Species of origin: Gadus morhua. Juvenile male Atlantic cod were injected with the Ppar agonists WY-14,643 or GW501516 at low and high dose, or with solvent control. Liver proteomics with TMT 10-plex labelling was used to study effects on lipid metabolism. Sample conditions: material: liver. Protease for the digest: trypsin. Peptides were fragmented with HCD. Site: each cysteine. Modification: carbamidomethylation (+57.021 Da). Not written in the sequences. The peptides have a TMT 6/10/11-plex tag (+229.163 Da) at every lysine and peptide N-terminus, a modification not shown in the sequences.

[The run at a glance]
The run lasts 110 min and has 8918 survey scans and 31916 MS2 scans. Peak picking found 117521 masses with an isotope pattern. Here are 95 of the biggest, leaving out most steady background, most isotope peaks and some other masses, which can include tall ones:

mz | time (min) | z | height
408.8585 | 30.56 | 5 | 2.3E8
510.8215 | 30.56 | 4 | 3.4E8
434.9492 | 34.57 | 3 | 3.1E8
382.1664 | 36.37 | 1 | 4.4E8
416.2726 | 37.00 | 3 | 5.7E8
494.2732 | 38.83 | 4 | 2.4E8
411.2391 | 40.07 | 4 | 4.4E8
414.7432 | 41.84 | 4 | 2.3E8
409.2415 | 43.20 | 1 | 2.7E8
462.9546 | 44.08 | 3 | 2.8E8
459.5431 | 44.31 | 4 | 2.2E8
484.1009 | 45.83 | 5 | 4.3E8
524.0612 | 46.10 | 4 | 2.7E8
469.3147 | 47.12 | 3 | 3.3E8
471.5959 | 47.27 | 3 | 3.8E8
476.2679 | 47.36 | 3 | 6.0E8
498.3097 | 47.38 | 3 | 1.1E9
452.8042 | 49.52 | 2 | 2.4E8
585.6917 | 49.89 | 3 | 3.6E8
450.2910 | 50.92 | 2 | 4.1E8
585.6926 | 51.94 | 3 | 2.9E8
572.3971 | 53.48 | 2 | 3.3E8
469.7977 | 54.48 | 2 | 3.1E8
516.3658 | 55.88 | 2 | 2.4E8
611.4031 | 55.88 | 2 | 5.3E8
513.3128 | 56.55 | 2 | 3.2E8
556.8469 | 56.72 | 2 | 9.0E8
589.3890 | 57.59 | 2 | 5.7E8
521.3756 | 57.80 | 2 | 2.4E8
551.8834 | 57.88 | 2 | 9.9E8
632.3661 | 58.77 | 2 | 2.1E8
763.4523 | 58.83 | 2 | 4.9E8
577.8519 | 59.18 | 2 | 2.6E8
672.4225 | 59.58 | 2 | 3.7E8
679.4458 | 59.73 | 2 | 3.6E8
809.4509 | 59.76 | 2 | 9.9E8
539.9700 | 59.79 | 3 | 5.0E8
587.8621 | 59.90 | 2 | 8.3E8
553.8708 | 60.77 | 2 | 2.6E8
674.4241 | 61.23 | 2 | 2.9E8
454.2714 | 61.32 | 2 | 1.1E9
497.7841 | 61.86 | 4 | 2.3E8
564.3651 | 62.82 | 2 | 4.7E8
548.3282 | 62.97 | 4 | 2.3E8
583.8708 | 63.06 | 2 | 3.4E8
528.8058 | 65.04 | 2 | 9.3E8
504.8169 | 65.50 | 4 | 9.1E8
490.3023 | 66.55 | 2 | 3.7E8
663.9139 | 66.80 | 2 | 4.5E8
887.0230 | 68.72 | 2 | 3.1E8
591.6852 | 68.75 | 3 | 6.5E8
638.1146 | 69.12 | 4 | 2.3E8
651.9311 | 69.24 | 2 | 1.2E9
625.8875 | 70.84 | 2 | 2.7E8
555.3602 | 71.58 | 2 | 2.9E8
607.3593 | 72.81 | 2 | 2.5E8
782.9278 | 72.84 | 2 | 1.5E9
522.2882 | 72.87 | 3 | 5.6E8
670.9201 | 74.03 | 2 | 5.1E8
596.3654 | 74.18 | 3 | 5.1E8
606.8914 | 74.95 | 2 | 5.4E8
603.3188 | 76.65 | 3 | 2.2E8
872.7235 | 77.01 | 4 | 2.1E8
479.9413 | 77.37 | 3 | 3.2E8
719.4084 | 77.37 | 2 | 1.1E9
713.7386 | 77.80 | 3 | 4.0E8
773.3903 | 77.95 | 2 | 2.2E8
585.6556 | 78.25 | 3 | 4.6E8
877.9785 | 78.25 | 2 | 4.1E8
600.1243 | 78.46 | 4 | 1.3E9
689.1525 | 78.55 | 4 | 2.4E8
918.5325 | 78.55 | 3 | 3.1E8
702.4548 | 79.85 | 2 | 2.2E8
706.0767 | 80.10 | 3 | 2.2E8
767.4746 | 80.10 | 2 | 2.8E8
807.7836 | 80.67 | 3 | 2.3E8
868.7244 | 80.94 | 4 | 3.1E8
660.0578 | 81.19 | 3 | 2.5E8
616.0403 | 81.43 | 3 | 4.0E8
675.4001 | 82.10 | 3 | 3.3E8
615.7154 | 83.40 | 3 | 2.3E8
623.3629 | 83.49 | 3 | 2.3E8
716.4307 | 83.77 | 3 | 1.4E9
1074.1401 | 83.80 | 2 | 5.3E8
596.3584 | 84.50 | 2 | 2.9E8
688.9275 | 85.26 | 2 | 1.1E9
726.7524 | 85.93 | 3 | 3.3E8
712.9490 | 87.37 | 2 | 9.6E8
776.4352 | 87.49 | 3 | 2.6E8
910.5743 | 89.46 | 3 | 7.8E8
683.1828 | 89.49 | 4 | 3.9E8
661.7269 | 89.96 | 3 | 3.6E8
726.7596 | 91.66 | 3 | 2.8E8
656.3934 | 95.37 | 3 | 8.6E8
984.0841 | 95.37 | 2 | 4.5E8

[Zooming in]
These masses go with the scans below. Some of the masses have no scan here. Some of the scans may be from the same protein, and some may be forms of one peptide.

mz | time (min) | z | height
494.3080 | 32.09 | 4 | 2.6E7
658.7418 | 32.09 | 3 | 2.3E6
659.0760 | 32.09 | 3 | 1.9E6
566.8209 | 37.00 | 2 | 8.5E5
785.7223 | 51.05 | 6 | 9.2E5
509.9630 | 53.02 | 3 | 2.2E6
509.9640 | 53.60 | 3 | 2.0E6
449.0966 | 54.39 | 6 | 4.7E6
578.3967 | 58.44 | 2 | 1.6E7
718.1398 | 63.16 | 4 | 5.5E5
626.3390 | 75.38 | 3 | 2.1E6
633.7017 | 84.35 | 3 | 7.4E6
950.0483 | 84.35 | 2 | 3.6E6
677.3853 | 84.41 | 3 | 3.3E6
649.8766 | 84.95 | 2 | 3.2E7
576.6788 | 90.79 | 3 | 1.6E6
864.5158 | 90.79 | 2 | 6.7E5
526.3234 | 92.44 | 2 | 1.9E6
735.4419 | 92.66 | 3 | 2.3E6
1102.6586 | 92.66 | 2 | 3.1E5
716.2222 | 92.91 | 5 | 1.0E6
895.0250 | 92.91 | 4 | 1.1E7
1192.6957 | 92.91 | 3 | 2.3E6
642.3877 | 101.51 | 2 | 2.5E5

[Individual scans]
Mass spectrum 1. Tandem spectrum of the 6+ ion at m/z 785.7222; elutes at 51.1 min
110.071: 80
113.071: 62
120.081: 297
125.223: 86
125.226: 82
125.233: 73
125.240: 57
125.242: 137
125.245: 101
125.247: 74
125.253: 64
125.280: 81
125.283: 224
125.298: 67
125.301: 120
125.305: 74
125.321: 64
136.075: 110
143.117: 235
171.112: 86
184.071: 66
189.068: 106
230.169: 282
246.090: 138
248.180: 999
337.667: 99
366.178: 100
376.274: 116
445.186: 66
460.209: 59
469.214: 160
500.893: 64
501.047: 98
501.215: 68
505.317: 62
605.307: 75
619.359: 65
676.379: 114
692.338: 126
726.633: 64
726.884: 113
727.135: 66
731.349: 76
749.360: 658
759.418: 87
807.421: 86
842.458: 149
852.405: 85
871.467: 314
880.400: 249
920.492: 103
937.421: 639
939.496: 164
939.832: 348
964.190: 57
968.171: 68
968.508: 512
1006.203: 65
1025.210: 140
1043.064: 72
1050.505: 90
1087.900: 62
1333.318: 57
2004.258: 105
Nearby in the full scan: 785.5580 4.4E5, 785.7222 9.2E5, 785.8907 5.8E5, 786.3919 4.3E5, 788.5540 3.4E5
Candidates, best first: unidentified

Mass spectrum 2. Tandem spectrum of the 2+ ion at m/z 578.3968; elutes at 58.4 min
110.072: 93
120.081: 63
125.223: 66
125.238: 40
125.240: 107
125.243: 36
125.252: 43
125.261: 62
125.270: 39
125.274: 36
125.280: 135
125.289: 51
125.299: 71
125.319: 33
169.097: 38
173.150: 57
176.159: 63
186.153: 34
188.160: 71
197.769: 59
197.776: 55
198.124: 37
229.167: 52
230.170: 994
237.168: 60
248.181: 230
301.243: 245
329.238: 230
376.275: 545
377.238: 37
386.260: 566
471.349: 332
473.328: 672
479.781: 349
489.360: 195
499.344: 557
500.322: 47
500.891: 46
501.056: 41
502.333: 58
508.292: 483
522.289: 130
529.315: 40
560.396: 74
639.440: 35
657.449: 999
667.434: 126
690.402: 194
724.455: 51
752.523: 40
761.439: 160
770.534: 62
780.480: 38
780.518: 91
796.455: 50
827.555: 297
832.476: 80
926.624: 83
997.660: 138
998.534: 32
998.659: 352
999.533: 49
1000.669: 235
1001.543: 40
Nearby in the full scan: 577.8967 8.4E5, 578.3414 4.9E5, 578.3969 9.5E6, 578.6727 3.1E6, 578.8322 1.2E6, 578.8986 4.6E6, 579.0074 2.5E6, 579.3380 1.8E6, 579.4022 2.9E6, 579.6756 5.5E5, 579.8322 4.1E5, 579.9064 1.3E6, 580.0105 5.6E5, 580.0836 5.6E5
Candidates, best first:
#1 VGLPALK: near certain
Annotation: 169.097 (int. PA), 230.170 (cleaved tag), 301.243 (a1), 329.238 (b1), 376.275 (y1), 386.260 (b2), 471.349 (a3), 489.360 (y2), 499.344 (b3), 560.396 (y3), 639.440 (y4-H2O), 657.449 (y4), 667.434 (b5), 752.523 (a6), 770.534 (y5), 780.518 (b6), 827.555 (y6)

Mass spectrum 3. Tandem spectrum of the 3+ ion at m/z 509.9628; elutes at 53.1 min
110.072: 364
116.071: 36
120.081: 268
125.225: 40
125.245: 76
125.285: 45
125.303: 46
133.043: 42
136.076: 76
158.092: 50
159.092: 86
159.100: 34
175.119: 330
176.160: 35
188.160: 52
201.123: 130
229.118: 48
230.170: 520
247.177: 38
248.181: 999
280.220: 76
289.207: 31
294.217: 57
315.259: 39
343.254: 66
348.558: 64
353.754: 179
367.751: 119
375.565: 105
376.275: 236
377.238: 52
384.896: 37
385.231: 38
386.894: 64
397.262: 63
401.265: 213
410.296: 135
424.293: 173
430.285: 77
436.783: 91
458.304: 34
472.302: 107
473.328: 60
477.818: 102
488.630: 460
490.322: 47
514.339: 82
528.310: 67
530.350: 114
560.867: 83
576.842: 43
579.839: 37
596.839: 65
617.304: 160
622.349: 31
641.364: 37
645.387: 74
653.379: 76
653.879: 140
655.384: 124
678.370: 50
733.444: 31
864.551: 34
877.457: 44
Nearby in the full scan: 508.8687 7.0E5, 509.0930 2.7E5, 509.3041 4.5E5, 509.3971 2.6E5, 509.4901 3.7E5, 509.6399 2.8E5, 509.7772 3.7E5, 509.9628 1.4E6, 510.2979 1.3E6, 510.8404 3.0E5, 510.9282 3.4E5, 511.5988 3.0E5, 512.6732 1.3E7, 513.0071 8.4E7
Candidates, best first:
#1 KFLPM(ox)FDR: very likely
Annotation: 120.081 (F immonium), 158.092 (y1-NH3), 175.119 (y1), 230.170 (cleaved tag), 294.217 (b1²⁺), 367.751 (b2²⁺), 424.293 (b3²⁺), 488.630 (prec-CH4SO³⁺), 617.304 (y5-CH4SO), 877.457 (y7-CH4SO)

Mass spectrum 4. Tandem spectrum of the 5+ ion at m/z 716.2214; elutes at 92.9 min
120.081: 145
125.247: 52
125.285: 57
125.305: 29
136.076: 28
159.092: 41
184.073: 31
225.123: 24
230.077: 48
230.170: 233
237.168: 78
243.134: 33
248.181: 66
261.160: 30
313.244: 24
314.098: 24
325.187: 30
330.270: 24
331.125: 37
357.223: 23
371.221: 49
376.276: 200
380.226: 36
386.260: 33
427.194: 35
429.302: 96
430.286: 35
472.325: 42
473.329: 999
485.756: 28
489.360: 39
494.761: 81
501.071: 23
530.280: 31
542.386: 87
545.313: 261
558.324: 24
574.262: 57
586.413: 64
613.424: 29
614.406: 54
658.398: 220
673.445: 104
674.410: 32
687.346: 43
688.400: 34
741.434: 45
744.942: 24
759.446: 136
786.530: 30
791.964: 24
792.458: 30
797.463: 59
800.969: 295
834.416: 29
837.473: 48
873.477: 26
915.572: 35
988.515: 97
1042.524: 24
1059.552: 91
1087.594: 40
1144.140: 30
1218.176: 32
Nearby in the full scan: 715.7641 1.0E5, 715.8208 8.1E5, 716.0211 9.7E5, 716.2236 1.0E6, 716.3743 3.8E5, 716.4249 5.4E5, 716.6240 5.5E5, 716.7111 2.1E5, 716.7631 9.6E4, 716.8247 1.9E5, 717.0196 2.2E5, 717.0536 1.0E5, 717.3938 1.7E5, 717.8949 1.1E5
Candidates, best first:
#1 SLDLTNDALAKPSQNFLFLIELSLPK selected as M+2: near certain
Annotation: 120.081 (F immonium), 225.123 (int. IE-H2O), 230.077 (int. ND), 230.170 (cleaved tag), 237.168 (y2²⁺), 243.134 (int. IE), 261.160 (int. FL), 331.125 (int. TND), 376.276 (y1), 427.194 (int. PSQN), 429.302 (int. AK), 430.286 (b2), 473.329 (y2), 542.386 (int. LAK), 545.313 (b3), 574.262 (int. PSQNF), 586.413 (y3), 613.424 (int. ALAK), 658.398 (b4), 673.445 (y4), 687.346 (int. PSQNFL), 741.434 (b5-H2O), 759.446 (b5), 786.530 (y5), 791.964 (b11-H2O²⁺), 792.458 (b11-NH3²⁺), 800.969 (b11²⁺), 915.572 (y6), 988.515 (b7), 1042.524 (b8-NH3), 1059.552 (b8), 1087.594 (b16²⁺), 1144.140 (b17²⁺)

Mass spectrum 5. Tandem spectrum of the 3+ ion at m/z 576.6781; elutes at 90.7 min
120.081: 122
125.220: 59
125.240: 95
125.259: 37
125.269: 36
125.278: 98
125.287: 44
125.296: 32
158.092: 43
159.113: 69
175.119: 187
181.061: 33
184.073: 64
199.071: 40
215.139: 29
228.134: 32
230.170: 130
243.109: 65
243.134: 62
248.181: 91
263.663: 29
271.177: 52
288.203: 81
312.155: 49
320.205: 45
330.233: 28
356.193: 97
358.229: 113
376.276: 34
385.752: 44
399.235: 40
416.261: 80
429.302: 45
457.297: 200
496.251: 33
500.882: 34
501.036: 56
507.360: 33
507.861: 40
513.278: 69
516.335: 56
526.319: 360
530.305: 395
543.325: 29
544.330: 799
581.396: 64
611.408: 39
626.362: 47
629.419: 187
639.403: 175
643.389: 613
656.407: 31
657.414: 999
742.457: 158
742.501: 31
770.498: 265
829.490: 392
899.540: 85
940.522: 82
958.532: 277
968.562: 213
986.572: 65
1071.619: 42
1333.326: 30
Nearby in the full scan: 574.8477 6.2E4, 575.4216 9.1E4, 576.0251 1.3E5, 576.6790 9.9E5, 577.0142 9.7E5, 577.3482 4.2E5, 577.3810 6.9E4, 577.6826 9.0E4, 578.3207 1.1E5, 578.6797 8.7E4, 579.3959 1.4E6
Candidates, best first:
#1 GAVSLLESVLNQIR: near certain
Annotation: 158.092 (y1-NH3), 175.119 (y1), 215.139 (int. LE-CO), 228.134 (int. LN), 230.170 (cleaved tag), 243.109 (int. NQ), 243.134 (int. LE), 271.177 (y2-NH3), 288.203 (y2), 330.233 (a2), 356.193 (int. LNQ), 358.229 (b2), 399.235 (y3-NH3), 416.261 (y3), 429.302 (a3), 457.297 (b3), 513.278 (y4-NH3), 516.335 (a4), 526.319 (b4-H2O), 530.305 (y4), 544.330 (b4), 626.362 (y5-NH3), 629.419 (a5), 639.403 (b5-H2O), 643.389 (y5), 657.414 (b5), 742.457 (y6), 742.501 (a6), 770.498 (b6), 829.490 (y7), 899.540 (b7), 940.522 (y8-H2O), 958.532 (y8), 968.562 (b8-H2O), 986.572 (b8), 1071.619 (y9)

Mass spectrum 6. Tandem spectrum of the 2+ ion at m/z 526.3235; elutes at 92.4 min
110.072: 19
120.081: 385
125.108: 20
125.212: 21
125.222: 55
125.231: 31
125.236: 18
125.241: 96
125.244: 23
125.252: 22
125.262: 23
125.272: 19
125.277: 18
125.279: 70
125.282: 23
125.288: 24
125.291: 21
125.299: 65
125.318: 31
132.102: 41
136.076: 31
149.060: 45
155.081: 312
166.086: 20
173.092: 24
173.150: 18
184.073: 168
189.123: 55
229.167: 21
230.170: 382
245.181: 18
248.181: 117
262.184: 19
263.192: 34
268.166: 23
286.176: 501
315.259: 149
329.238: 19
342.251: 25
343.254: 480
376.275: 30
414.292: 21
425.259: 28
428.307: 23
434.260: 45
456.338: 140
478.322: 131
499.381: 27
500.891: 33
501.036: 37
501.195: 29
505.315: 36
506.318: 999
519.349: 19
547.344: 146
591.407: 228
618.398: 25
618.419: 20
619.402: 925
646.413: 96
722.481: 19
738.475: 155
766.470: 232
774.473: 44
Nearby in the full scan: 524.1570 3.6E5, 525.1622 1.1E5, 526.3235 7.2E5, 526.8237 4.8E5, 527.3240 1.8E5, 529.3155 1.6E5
Candidates, best first:
#1 LYLFPGL: very likely
Annotation: 120.081 (F immonium), 132.102 (y1), 136.076 (Y immonium), 155.081 (int. PG), 189.123 (y2), 230.170 (cleaved tag), 268.166 (y3-H2O), 286.176 (y3), 315.259 (a1), 343.254 (b1), 478.322 (a2), 506.318 (b2), 591.407 (a3), 619.402 (b3), 738.475 (a4), 766.470 (b4)

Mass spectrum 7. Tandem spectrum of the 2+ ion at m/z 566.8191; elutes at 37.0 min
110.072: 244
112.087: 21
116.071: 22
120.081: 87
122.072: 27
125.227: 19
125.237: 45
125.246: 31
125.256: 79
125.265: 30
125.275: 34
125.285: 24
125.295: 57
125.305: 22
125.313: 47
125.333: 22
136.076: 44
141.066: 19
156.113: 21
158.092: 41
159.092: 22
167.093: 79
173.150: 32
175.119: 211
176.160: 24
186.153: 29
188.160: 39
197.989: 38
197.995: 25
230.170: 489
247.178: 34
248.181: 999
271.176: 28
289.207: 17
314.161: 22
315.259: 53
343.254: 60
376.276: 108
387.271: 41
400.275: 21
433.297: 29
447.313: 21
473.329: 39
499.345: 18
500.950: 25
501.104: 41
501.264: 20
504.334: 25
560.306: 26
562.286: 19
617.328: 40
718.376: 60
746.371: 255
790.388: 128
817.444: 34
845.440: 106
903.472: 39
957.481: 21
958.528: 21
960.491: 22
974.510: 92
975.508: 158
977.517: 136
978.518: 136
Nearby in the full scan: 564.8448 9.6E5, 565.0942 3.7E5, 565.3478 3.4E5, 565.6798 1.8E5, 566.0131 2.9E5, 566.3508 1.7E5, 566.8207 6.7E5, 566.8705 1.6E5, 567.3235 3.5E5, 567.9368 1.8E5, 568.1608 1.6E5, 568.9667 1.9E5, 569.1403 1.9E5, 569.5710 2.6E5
Candidates, best first:
#1 IGCGEVIR: near certain
Annotation: 112.087 (R-NH3 immonium), 158.092 (y1-NH3), 175.119 (y1), 230.170 (cleaved tag), 271.176 (y2-NH3), 315.259 (a1), 343.254 (b1), 387.271 (y3), 400.275 (b2), 560.306 (b3), 617.328 (b4), 718.376 (a5), 746.371 (b5), 790.388 (y7), 817.444 (a6), 845.440 (b6), 958.528 (b7)

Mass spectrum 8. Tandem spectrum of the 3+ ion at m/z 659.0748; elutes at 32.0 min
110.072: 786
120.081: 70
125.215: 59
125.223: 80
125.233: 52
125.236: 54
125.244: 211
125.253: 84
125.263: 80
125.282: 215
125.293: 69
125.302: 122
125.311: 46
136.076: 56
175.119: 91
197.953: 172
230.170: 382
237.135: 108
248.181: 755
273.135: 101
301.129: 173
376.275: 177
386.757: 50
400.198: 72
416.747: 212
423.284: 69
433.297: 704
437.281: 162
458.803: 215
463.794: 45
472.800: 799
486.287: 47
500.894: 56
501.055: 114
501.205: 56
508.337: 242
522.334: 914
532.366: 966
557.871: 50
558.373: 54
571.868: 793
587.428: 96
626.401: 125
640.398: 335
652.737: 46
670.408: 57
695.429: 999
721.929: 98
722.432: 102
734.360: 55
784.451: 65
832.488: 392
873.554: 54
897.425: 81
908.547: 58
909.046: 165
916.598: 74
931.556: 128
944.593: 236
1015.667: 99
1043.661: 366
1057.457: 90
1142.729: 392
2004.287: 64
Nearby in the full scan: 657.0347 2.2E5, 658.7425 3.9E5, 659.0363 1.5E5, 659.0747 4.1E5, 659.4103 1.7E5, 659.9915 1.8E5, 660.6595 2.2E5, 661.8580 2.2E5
Candidates, best first:
#1 KGQTAVVHYVGK selected as M+1: near certain
Annotation: 110.072 (H immonium), 136.076 (Y immonium), 230.170 (cleaved tag), 237.135 (int. VH), 273.135 (int. HY-CO), 301.129 (int. HY), 376.275 (y1), 386.757 (b3²⁺), 400.198 (int. VHY), 416.747 (y5²⁺), 433.297 (y2), 437.281 (b4²⁺), 463.794 (b5-H2O²⁺), 472.800 (b5²⁺), 522.334 (b6²⁺), 532.366 (y3), 571.868 (b7²⁺), 587.428 (b1), 640.398 (b8²⁺), 652.737 (prec-H2O³⁺), 695.429 (y4), 721.929 (b9²⁺), 722.432 (b9²⁺ iso1), 832.488 (y5), 873.554 (b4), 916.598 (a5), 931.556 (y6), 944.593 (b5), 1015.667 (a6), 1043.661 (b6), 1142.729 (b7)

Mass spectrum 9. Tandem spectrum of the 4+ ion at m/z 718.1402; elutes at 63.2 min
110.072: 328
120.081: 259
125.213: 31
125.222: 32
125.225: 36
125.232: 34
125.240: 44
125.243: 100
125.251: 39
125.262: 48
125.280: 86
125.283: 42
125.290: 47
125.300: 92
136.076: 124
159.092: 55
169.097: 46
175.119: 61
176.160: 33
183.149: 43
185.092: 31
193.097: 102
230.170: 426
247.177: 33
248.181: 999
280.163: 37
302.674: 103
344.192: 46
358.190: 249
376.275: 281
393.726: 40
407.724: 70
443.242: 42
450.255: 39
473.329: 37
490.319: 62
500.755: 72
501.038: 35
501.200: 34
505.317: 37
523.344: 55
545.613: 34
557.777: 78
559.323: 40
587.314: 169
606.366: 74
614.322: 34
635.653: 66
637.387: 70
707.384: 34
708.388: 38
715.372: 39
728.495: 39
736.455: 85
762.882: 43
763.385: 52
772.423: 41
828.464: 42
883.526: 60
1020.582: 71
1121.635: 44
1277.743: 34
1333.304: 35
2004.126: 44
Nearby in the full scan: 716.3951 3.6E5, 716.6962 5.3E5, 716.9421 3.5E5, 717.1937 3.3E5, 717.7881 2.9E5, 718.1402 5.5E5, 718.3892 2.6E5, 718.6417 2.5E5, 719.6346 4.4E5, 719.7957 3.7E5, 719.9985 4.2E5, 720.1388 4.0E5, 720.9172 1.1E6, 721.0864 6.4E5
Candidates, best first:
#1 YGHQVADNVLGNIHTHFVNFK selected as M+1: near certain
Annotation: 110.072 (H immonium), 120.081 (F immonium), 136.076 (Y immonium), 230.170 (cleaved tag), 358.190 (b4²⁺), 376.275 (y1), 407.724 (b5²⁺), 443.242 (b6²⁺), 450.255 (b2), 500.755 (b7²⁺), 523.344 (y2), 557.777 (b8²⁺), 559.323 (a3), 587.314 (b3), 637.387 (y3), 715.372 (b4), 736.455 (y4), 828.464 (y12²⁺), 883.526 (y5), 1020.582 (y6), 1121.635 (y7)

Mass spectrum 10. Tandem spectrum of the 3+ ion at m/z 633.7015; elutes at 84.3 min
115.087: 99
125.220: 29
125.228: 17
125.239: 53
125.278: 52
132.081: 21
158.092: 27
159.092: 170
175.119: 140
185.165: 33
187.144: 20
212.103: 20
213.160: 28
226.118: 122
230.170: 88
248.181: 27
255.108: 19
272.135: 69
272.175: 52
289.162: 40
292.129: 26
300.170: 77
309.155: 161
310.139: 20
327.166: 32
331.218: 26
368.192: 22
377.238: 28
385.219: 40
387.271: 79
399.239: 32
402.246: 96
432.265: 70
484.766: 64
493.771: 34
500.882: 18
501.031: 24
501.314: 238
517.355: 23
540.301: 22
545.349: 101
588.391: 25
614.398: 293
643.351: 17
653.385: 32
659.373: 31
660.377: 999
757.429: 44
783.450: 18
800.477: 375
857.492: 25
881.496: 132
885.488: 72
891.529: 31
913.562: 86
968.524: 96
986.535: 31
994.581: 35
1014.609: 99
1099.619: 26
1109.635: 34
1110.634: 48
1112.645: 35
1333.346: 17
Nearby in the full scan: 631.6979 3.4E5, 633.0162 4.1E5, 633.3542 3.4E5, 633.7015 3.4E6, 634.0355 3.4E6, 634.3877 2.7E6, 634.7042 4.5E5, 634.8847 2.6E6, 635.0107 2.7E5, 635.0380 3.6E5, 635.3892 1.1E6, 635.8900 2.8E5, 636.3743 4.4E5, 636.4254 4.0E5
Candidates, best first:
#1 TTLDPQTLWLVINR: near certain
Annotation: 158.092 (y1-NH3), 159.092 (W immonium), 175.119 (y1), 185.165 (int. LV-CO), 213.160 (int. LV), 226.118 (int. PQ), 230.170 (cleaved tag), 272.135 (y2-NH3), 272.175 (int. LW-CO), 289.162 (y2), 300.170 (int. LW), 309.155 (int. PQT-H2O), 327.166 (int. PQT), 331.218 (b1), 385.219 (y3-NH3), 399.239 (int. WLV), 402.246 (y3), 432.265 (b2), 501.314 (y4), 517.355 (a3), 545.349 (b3), 614.398 (y5), 660.377 (b4), 757.429 (b5), 783.450 (y6-NH3), 800.477 (y6), 857.492 (a6), 885.488 (b6), 913.562 (y7), 968.524 (b7-H2O), 986.535 (b7), 1014.609 (y8), 1099.619 (b8)

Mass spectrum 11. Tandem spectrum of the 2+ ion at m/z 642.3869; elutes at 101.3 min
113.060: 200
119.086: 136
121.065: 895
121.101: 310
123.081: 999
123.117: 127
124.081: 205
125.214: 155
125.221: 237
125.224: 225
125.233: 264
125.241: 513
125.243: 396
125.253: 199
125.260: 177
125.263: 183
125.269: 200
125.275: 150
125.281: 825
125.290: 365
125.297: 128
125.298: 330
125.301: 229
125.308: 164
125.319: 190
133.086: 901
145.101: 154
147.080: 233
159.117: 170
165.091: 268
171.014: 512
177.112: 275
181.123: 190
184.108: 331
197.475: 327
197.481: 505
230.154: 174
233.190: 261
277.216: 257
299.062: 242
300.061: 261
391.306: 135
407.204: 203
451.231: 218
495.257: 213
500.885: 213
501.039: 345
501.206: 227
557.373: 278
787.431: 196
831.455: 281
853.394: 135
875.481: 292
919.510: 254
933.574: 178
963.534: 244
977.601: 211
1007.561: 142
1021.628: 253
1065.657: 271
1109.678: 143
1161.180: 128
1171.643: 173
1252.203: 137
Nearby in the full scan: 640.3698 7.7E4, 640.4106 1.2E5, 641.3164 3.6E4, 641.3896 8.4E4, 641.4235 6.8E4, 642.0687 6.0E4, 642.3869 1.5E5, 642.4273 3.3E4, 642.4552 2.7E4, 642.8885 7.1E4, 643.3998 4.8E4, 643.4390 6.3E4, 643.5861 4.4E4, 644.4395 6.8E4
Candidates, best first: no reliable match

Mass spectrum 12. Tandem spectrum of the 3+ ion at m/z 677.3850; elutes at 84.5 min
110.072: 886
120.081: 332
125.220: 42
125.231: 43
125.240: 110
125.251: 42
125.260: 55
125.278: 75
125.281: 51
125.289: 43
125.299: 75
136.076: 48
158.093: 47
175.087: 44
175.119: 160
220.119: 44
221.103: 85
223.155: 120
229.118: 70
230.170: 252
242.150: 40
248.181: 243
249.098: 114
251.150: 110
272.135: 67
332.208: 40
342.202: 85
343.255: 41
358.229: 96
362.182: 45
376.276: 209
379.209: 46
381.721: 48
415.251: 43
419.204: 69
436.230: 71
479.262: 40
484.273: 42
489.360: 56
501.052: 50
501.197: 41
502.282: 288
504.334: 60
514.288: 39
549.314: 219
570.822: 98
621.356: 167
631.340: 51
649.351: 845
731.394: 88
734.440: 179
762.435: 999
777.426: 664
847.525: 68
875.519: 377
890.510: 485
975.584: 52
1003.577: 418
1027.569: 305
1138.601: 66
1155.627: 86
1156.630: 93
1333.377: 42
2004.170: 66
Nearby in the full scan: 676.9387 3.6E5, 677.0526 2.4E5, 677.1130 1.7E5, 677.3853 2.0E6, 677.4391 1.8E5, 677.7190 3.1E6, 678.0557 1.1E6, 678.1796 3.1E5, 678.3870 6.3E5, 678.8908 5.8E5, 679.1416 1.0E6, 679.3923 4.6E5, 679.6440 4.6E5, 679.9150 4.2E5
Candidates, best first:
#1 QGSFLIQHLVEIFNR: near certain
Annotation: 110.072 (H immonium), 120.081 (F immonium), 158.093 (y1-NH3), 175.119 (y1), 223.155 (int. HL-CO), 229.118 (int. VE), 230.170 (cleaved tag), 242.150 (int. IQ), 251.150 (int. HL), 272.135 (y2-NH3), 342.202 (int. LVE), 358.229 (b1), 379.209 (int. IQH), 415.251 (b2), 419.204 (y3-NH3), 436.230 (y3), 479.262 (int. HLVE), 484.273 (b3-H2O), 502.282 (b3), 514.288 (y8²⁺), 549.314 (y4), 570.822 (b8²⁺), 621.356 (a4), 631.340 (b4-H2O), 649.351 (b4), 734.440 (a5), 762.435 (b5), 777.426 (y6), 847.525 (a6), 875.519 (b6), 890.510 (y7), 975.584 (a7), 1003.577 (b7), 1027.569 (y8), 1138.601 (y9-NH3), 1155.627 (y9), 1156.630 (y9 iso1)

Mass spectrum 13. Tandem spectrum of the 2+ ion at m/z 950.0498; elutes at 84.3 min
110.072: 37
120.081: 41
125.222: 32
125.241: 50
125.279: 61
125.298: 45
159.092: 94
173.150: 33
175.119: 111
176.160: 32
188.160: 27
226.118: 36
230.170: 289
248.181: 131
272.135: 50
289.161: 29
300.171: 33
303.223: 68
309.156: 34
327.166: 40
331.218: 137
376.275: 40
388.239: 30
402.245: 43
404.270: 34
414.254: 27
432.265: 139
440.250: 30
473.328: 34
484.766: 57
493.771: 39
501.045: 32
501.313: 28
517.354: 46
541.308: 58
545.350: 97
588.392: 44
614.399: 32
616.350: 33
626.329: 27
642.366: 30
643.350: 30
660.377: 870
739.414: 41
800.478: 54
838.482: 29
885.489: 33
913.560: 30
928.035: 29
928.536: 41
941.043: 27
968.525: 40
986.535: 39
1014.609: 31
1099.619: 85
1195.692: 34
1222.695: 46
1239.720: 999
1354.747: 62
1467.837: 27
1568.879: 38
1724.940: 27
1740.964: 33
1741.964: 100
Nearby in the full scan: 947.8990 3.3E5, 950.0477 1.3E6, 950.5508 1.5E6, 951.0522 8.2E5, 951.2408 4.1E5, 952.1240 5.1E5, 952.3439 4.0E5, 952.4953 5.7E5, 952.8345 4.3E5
The same neutral mass as scan 10, in a different charge state and at about the same time. Shared peaks include scan 10's y1, y2, y3, y4, y5, y6, y7 and y8.
Candidates, best first:
#1 TTLDPQTLWLVINR: near certain
Annotation: 159.092 (W immonium), 175.119 (y1), 226.118 (int. PQ), 230.170 (cleaved tag), 272.135 (y2-NH3), 289.161 (y2), 300.171 (int. LW), 303.223 (a1), 309.156 (int. PQT-H2O), 327.166 (int. PQT), 331.218 (b1), 402.245 (y3), 404.270 (a2), 414.254 (b2-H2O), 432.265 (b2), 440.250 (int. PQTL), 501.313 (y4), 517.354 (a3), 545.350 (b3), 614.399 (y5), 626.329 (int. PQTLW), 642.366 (b4-H2O), 660.377 (b4), 739.414 (b5-H2O), 800.478 (y6), 885.489 (b6), 913.560 (y7), 941.043 (prec-H2O²⁺), 968.525 (b7-H2O), 986.535 (b7), 1014.609 (y8), 1099.619 (b8), 1222.695 (y10-NH3), 1239.720 (y10), 1354.747 (y11), 1467.837 (y12), 1568.879 (y13)

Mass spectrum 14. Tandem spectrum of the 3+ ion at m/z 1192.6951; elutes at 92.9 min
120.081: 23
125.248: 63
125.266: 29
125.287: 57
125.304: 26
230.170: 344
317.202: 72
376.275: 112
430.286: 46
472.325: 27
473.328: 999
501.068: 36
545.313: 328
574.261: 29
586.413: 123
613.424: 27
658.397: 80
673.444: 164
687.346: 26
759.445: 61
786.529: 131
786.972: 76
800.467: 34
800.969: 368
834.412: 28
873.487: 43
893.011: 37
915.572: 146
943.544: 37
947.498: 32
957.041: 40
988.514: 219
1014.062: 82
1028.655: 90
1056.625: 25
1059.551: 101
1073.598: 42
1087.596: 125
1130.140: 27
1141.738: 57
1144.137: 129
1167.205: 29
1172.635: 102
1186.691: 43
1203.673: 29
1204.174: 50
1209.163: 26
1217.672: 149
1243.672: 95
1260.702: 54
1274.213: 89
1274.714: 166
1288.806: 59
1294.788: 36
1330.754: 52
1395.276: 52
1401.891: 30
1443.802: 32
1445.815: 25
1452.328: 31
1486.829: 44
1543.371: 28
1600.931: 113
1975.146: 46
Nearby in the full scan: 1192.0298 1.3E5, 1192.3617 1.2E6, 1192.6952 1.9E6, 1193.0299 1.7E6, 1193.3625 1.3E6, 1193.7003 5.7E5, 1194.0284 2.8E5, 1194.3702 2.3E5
Candidates, best first:
#1 SLDLTNDALAKPSQNFLFLIELSLPK selected as M+1: near certain
Annotation: 120.081 (F immonium), 230.170 (cleaved tag), 317.202 (b1), 376.275 (y1), 430.286 (b2), 473.328 (y2), 545.313 (b3), 574.261 (int. PSQNF), 586.413 (y3), 613.424 (int. ALAK), 658.397 (b4), 673.444 (y4), 687.346 (int. PSQNFL), 759.445 (b5), 786.529 (y5), 800.969 (b11²⁺), 873.487 (b6), 893.011 (b13²⁺), 915.572 (y6), 957.041 (b14²⁺), 988.514 (b7), 1014.062 (b15²⁺), 1028.655 (y7), 1059.551 (b8), 1087.596 (b16²⁺), 1141.738 (y8), 1144.137 (b17²⁺), 1172.635 (b9), 1186.691 (prec-NH3³⁺), 1209.163 (b18-NH3²⁺), 1217.672 (b18²⁺), 1243.672 (b10), 1274.213 (b19²⁺), 1274.714 (b19²⁺ iso1), 1288.806 (y9), 1330.754 (b20²⁺), 1395.276 (b21²⁺), 1401.891 (y10), 1486.829 (b23-NH3²⁺), 1543.371 (b24-NH3²⁺), 1600.931 (b11), 1975.146 (y15)

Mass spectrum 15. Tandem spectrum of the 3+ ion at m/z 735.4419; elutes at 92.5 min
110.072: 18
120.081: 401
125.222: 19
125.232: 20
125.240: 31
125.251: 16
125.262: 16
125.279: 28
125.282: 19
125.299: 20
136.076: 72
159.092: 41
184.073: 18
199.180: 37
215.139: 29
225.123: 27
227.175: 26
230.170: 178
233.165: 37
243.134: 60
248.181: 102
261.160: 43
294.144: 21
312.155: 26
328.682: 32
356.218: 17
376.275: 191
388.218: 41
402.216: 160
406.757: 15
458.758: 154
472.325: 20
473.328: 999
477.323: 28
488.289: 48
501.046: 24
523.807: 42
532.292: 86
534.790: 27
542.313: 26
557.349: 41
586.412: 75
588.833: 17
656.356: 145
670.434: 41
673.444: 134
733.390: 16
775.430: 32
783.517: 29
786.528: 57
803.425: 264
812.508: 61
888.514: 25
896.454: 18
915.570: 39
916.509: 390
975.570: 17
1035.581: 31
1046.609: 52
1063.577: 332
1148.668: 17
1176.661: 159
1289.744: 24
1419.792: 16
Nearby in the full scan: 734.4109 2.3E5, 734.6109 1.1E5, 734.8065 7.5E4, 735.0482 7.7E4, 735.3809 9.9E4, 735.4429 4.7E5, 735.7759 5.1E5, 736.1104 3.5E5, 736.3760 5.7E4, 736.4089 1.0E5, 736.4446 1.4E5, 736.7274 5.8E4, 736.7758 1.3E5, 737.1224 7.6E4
Candidates, best first:
#1 PSQNFLFLIELSLPK: near certain
Annotation: 120.081 (F immonium), 199.180 (int. LI-CO), 215.139 (int. IE-CO), 225.123 (int. IE-H2O), 227.175 (int. LI), 230.170 (cleaved tag), 233.165 (int. FL-CO), 243.134 (int. IE), 261.160 (int. FL), 356.218 (int. LIE), 376.275 (y1), 473.328 (y2), 542.313 (b3), 586.412 (y3), 656.356 (b4), 673.444 (y4), 775.430 (a5), 786.528 (y5), 803.425 (b5), 888.514 (a6), 915.570 (y6), 916.509 (b6), 1035.581 (a7), 1063.577 (b7), 1148.668 (a8), 1176.661 (b8), 1289.744 (b9)

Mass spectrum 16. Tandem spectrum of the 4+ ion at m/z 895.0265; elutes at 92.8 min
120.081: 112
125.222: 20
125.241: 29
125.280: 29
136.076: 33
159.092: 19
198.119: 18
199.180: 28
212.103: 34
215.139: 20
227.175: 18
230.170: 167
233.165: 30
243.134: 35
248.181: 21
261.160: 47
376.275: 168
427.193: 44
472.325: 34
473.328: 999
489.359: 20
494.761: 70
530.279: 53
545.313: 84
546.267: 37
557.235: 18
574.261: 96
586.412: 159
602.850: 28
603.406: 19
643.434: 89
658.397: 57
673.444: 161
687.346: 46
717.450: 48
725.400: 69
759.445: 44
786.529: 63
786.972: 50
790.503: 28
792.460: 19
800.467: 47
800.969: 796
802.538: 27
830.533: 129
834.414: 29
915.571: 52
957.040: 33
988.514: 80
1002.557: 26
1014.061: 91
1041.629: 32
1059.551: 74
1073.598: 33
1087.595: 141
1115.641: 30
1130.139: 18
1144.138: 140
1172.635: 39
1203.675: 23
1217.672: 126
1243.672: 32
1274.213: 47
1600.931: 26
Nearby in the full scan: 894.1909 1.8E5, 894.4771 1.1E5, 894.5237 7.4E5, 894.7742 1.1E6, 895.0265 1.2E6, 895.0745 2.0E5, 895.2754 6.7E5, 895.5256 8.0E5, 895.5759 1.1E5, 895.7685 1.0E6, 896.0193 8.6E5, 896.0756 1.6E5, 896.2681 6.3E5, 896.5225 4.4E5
Candidates, best first:
#1 SLDLTNDALAKPSQNFLFLIELSLPK selected as M+2: near certain
Annotation: 120.081 (F immonium), 199.180 (int. LI-CO), 215.139 (int. LT), 227.175 (int. LI), 230.170 (cleaved tag), 233.165 (int. FL-CO), 243.134 (int. IE), 261.160 (int. FL), 376.275 (y1), 427.193 (int. PSQN), 473.328 (y2), 545.313 (b3), 574.261 (int. PSQNF), 586.412 (y3), 658.397 (b4), 673.444 (y4), 687.346 (int. PSQNFL), 759.445 (b5), 786.529 (y5), 792.460 (b11-NH3²⁺), 800.969 (b11²⁺), 915.571 (y6), 957.040 (b14²⁺), 988.514 (b7), 1014.061 (b15²⁺), 1059.551 (b8), 1087.595 (b16²⁺), 1144.138 (b17²⁺), 1172.635 (b9), 1217.672 (b18²⁺), 1243.672 (b10), 1274.213 (b19²⁺), 1600.931 (b11)

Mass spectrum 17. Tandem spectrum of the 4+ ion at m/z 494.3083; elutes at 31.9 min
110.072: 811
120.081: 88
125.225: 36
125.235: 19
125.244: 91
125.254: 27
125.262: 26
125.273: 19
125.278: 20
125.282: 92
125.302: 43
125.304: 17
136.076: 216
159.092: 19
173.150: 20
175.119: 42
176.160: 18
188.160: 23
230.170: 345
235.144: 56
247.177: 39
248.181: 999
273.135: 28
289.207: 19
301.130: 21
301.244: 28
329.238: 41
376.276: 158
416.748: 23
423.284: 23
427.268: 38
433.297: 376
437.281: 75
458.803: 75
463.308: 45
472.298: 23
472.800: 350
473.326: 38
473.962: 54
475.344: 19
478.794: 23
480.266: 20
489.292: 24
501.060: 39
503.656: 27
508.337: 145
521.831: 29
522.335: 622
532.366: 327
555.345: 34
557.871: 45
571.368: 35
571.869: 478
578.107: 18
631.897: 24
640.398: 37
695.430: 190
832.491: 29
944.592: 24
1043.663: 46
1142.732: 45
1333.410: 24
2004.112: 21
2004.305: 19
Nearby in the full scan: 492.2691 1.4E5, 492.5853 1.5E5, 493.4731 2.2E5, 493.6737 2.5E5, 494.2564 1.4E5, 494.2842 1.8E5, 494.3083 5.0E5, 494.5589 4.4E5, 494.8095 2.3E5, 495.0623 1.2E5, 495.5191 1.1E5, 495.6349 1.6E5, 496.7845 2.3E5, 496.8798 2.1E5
Candidates, best first:
#1 KGQTAVVHYVGK: near certain
Annotation: 110.072 (H immonium), 136.076 (Y immonium), 230.170 (cleaved tag), 273.135 (int. HY-CO), 301.130 (int. HY), 376.276 (y1), 416.748 (y5²⁺), 427.268 (b8³⁺), 433.297 (y2), 437.281 (b4²⁺), 472.800 (b5²⁺), 522.335 (b6²⁺), 532.366 (y3), 571.869 (b7²⁺), 640.398 (b8²⁺), 695.430 (y4), 832.491 (y5), 944.592 (b5), 1043.663 (b6), 1142.732 (b7)

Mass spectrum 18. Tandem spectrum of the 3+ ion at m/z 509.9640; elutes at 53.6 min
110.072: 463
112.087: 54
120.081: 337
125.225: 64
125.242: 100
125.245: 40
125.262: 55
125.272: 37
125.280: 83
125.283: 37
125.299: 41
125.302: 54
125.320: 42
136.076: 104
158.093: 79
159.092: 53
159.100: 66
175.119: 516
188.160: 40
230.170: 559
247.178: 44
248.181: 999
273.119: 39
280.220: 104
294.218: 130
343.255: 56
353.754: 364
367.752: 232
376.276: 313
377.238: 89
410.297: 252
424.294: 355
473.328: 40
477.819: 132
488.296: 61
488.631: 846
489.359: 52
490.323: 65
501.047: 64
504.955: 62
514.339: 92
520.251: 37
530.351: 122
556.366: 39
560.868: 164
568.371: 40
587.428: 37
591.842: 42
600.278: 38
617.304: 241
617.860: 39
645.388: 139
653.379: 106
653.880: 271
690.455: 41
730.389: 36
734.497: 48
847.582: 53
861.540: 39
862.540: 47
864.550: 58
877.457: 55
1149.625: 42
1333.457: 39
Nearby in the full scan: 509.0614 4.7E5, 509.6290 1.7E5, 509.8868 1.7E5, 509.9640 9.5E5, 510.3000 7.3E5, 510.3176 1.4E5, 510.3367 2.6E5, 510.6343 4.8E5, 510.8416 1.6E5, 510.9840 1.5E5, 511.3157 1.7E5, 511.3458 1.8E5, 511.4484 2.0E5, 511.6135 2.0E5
The same precursor as scan 3. The peaks in common include scan 3's b1²⁺, b2²⁺, b3²⁺ and y1.
Candidates, best first:
#1 KFLPM(ox)FDR: very likely
Annotation: 112.087 (R-NH3 immonium), 120.081 (F immonium), 158.093 (y1-NH3), 175.119 (y1), 230.170 (cleaved tag), 273.119 (y2-NH3), 294.218 (b1²⁺), 367.752 (b2²⁺), 424.294 (b3²⁺), 488.631 (prec-CH4SO³⁺), 520.251 (y4-CH4SO), 587.428 (b1), 617.304 (y5-CH4SO), 730.389 (y6-CH4SO), 734.497 (b2), 847.582 (b3), 877.457 (y7-CH4SO)

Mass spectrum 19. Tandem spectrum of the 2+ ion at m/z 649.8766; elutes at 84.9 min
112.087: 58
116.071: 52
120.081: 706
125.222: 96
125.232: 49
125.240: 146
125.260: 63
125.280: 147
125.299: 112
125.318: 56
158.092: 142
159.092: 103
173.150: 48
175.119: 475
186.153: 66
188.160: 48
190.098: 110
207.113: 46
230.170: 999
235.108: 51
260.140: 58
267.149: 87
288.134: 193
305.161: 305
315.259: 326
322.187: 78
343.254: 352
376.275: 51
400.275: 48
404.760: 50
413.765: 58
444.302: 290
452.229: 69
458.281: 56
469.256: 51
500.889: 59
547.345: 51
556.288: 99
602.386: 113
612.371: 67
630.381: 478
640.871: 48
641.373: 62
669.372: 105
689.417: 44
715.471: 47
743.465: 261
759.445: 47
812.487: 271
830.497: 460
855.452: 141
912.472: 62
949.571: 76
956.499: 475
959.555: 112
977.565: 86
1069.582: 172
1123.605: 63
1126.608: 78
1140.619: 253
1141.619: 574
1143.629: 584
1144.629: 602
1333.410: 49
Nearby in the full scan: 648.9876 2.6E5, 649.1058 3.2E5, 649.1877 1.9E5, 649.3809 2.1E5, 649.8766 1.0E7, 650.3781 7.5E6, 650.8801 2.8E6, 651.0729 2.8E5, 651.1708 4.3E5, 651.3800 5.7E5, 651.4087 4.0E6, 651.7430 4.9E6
Candidates, best first:
#1 ITWISFFR: near certain
Annotation: 112.087 (R-NH3 immonium), 120.081 (F immonium), 158.092 (y1-NH3), 159.092 (W immonium), 175.119 (y1), 207.113 (int. SF-CO), 230.170 (cleaved tag), 235.108 (int. SF), 260.140 (int. TW-CO), 288.134 (int. TW), 305.161 (y2-NH3), 315.259 (a1), 322.187 (y2), 343.254 (b1), 444.302 (b2), 452.229 (y3-NH3), 469.256 (y3), 556.288 (y4), 602.386 (a3), 612.371 (b3-H2O), 630.381 (b3), 640.871 (prec-H2O²⁺), 641.373 (prec-H2O²⁺ iso1), 669.372 (y5), 715.471 (a4), 743.465 (b4), 812.487 (b5-H2O), 830.497 (b5), 855.452 (y6), 949.571 (a6), 956.499 (y7), 959.555 (b6-H2O), 977.565 (b6)

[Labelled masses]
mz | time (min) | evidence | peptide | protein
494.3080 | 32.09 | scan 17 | KGQTAVVHYVGK | FKBP-1A
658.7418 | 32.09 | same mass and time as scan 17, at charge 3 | KGQTAVVHYVGK | FKBP-1A
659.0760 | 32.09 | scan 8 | KGQTAVVHYVGK selected as M+1 | FKBP-1A
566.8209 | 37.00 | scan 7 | IGCGEVIR | FKBP-1A
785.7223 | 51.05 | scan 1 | not assigned | -
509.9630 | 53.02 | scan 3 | KFLPM(ox)FDR | COQ10B
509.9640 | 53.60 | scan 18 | KFLPM(ox)FDR | COQ10B
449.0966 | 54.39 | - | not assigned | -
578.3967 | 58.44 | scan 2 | VGLPALK | caspa
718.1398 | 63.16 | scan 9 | YGHQVADNVLGNIHTHFVNFK selected as M+1 | aoc2
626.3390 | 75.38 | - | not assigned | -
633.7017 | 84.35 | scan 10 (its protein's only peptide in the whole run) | TTLDPQTLWLVINR | Uncharacterized protein (A0A8C5AX60) (rests on one peptide)
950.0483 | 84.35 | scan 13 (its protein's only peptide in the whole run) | TTLDPQTLWLVINR | Uncharacterized protein (A0A8C5AX60) (rests on one peptide)
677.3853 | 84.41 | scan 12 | QGSFLIQHLVEIFNR | caspa
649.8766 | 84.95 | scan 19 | ITWISFFR | aoc2
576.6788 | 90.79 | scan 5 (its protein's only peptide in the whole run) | GAVSLLESVLNQIR | gsdmeb (rests on one peptide)
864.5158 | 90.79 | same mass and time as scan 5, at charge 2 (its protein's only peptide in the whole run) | GAVSLLESVLNQIR | gsdmeb (rests on one peptide)
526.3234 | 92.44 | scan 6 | LYLFPGL | caspa
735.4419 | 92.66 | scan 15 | PSQNFLFLIELSLPK | aoc2
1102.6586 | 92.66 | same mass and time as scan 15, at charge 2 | PSQNFLFLIELSLPK | aoc2
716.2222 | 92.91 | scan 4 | SLDLTNDALAKPSQNFLFLIELSLPK selected as M+2 | aoc2
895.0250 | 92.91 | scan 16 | SLDLTNDALAKPSQNFLFLIELSLPK selected as M+2 | aoc2
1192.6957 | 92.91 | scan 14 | SLDLTNDALAKPSQNFLFLIELSLPK selected as M+1 | aoc2
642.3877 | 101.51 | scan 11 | not assigned | -

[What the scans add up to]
- Scans 2, 6 and 12: 3 peptides of Caspase-1 (caspa, A0A8C5BDP9). These scans cover residues 15-21, 350-364 and 406-412 of its 412 residues.
- Scans 4, 9, 14, 15, 16 and 19: 4 peptides of Amine oxidase (aoc2, A0A8C4ZNQ1). These scans cover residues 166-191, 307-314 and 586-606 of its 845 residues.
- Scans 7, 8 and 17: 2 peptides of peptidylprolyl isomerase (FKBP-1A, G0XNX7). These scans cover residues 19-30 and 51-58 of its 108 residues.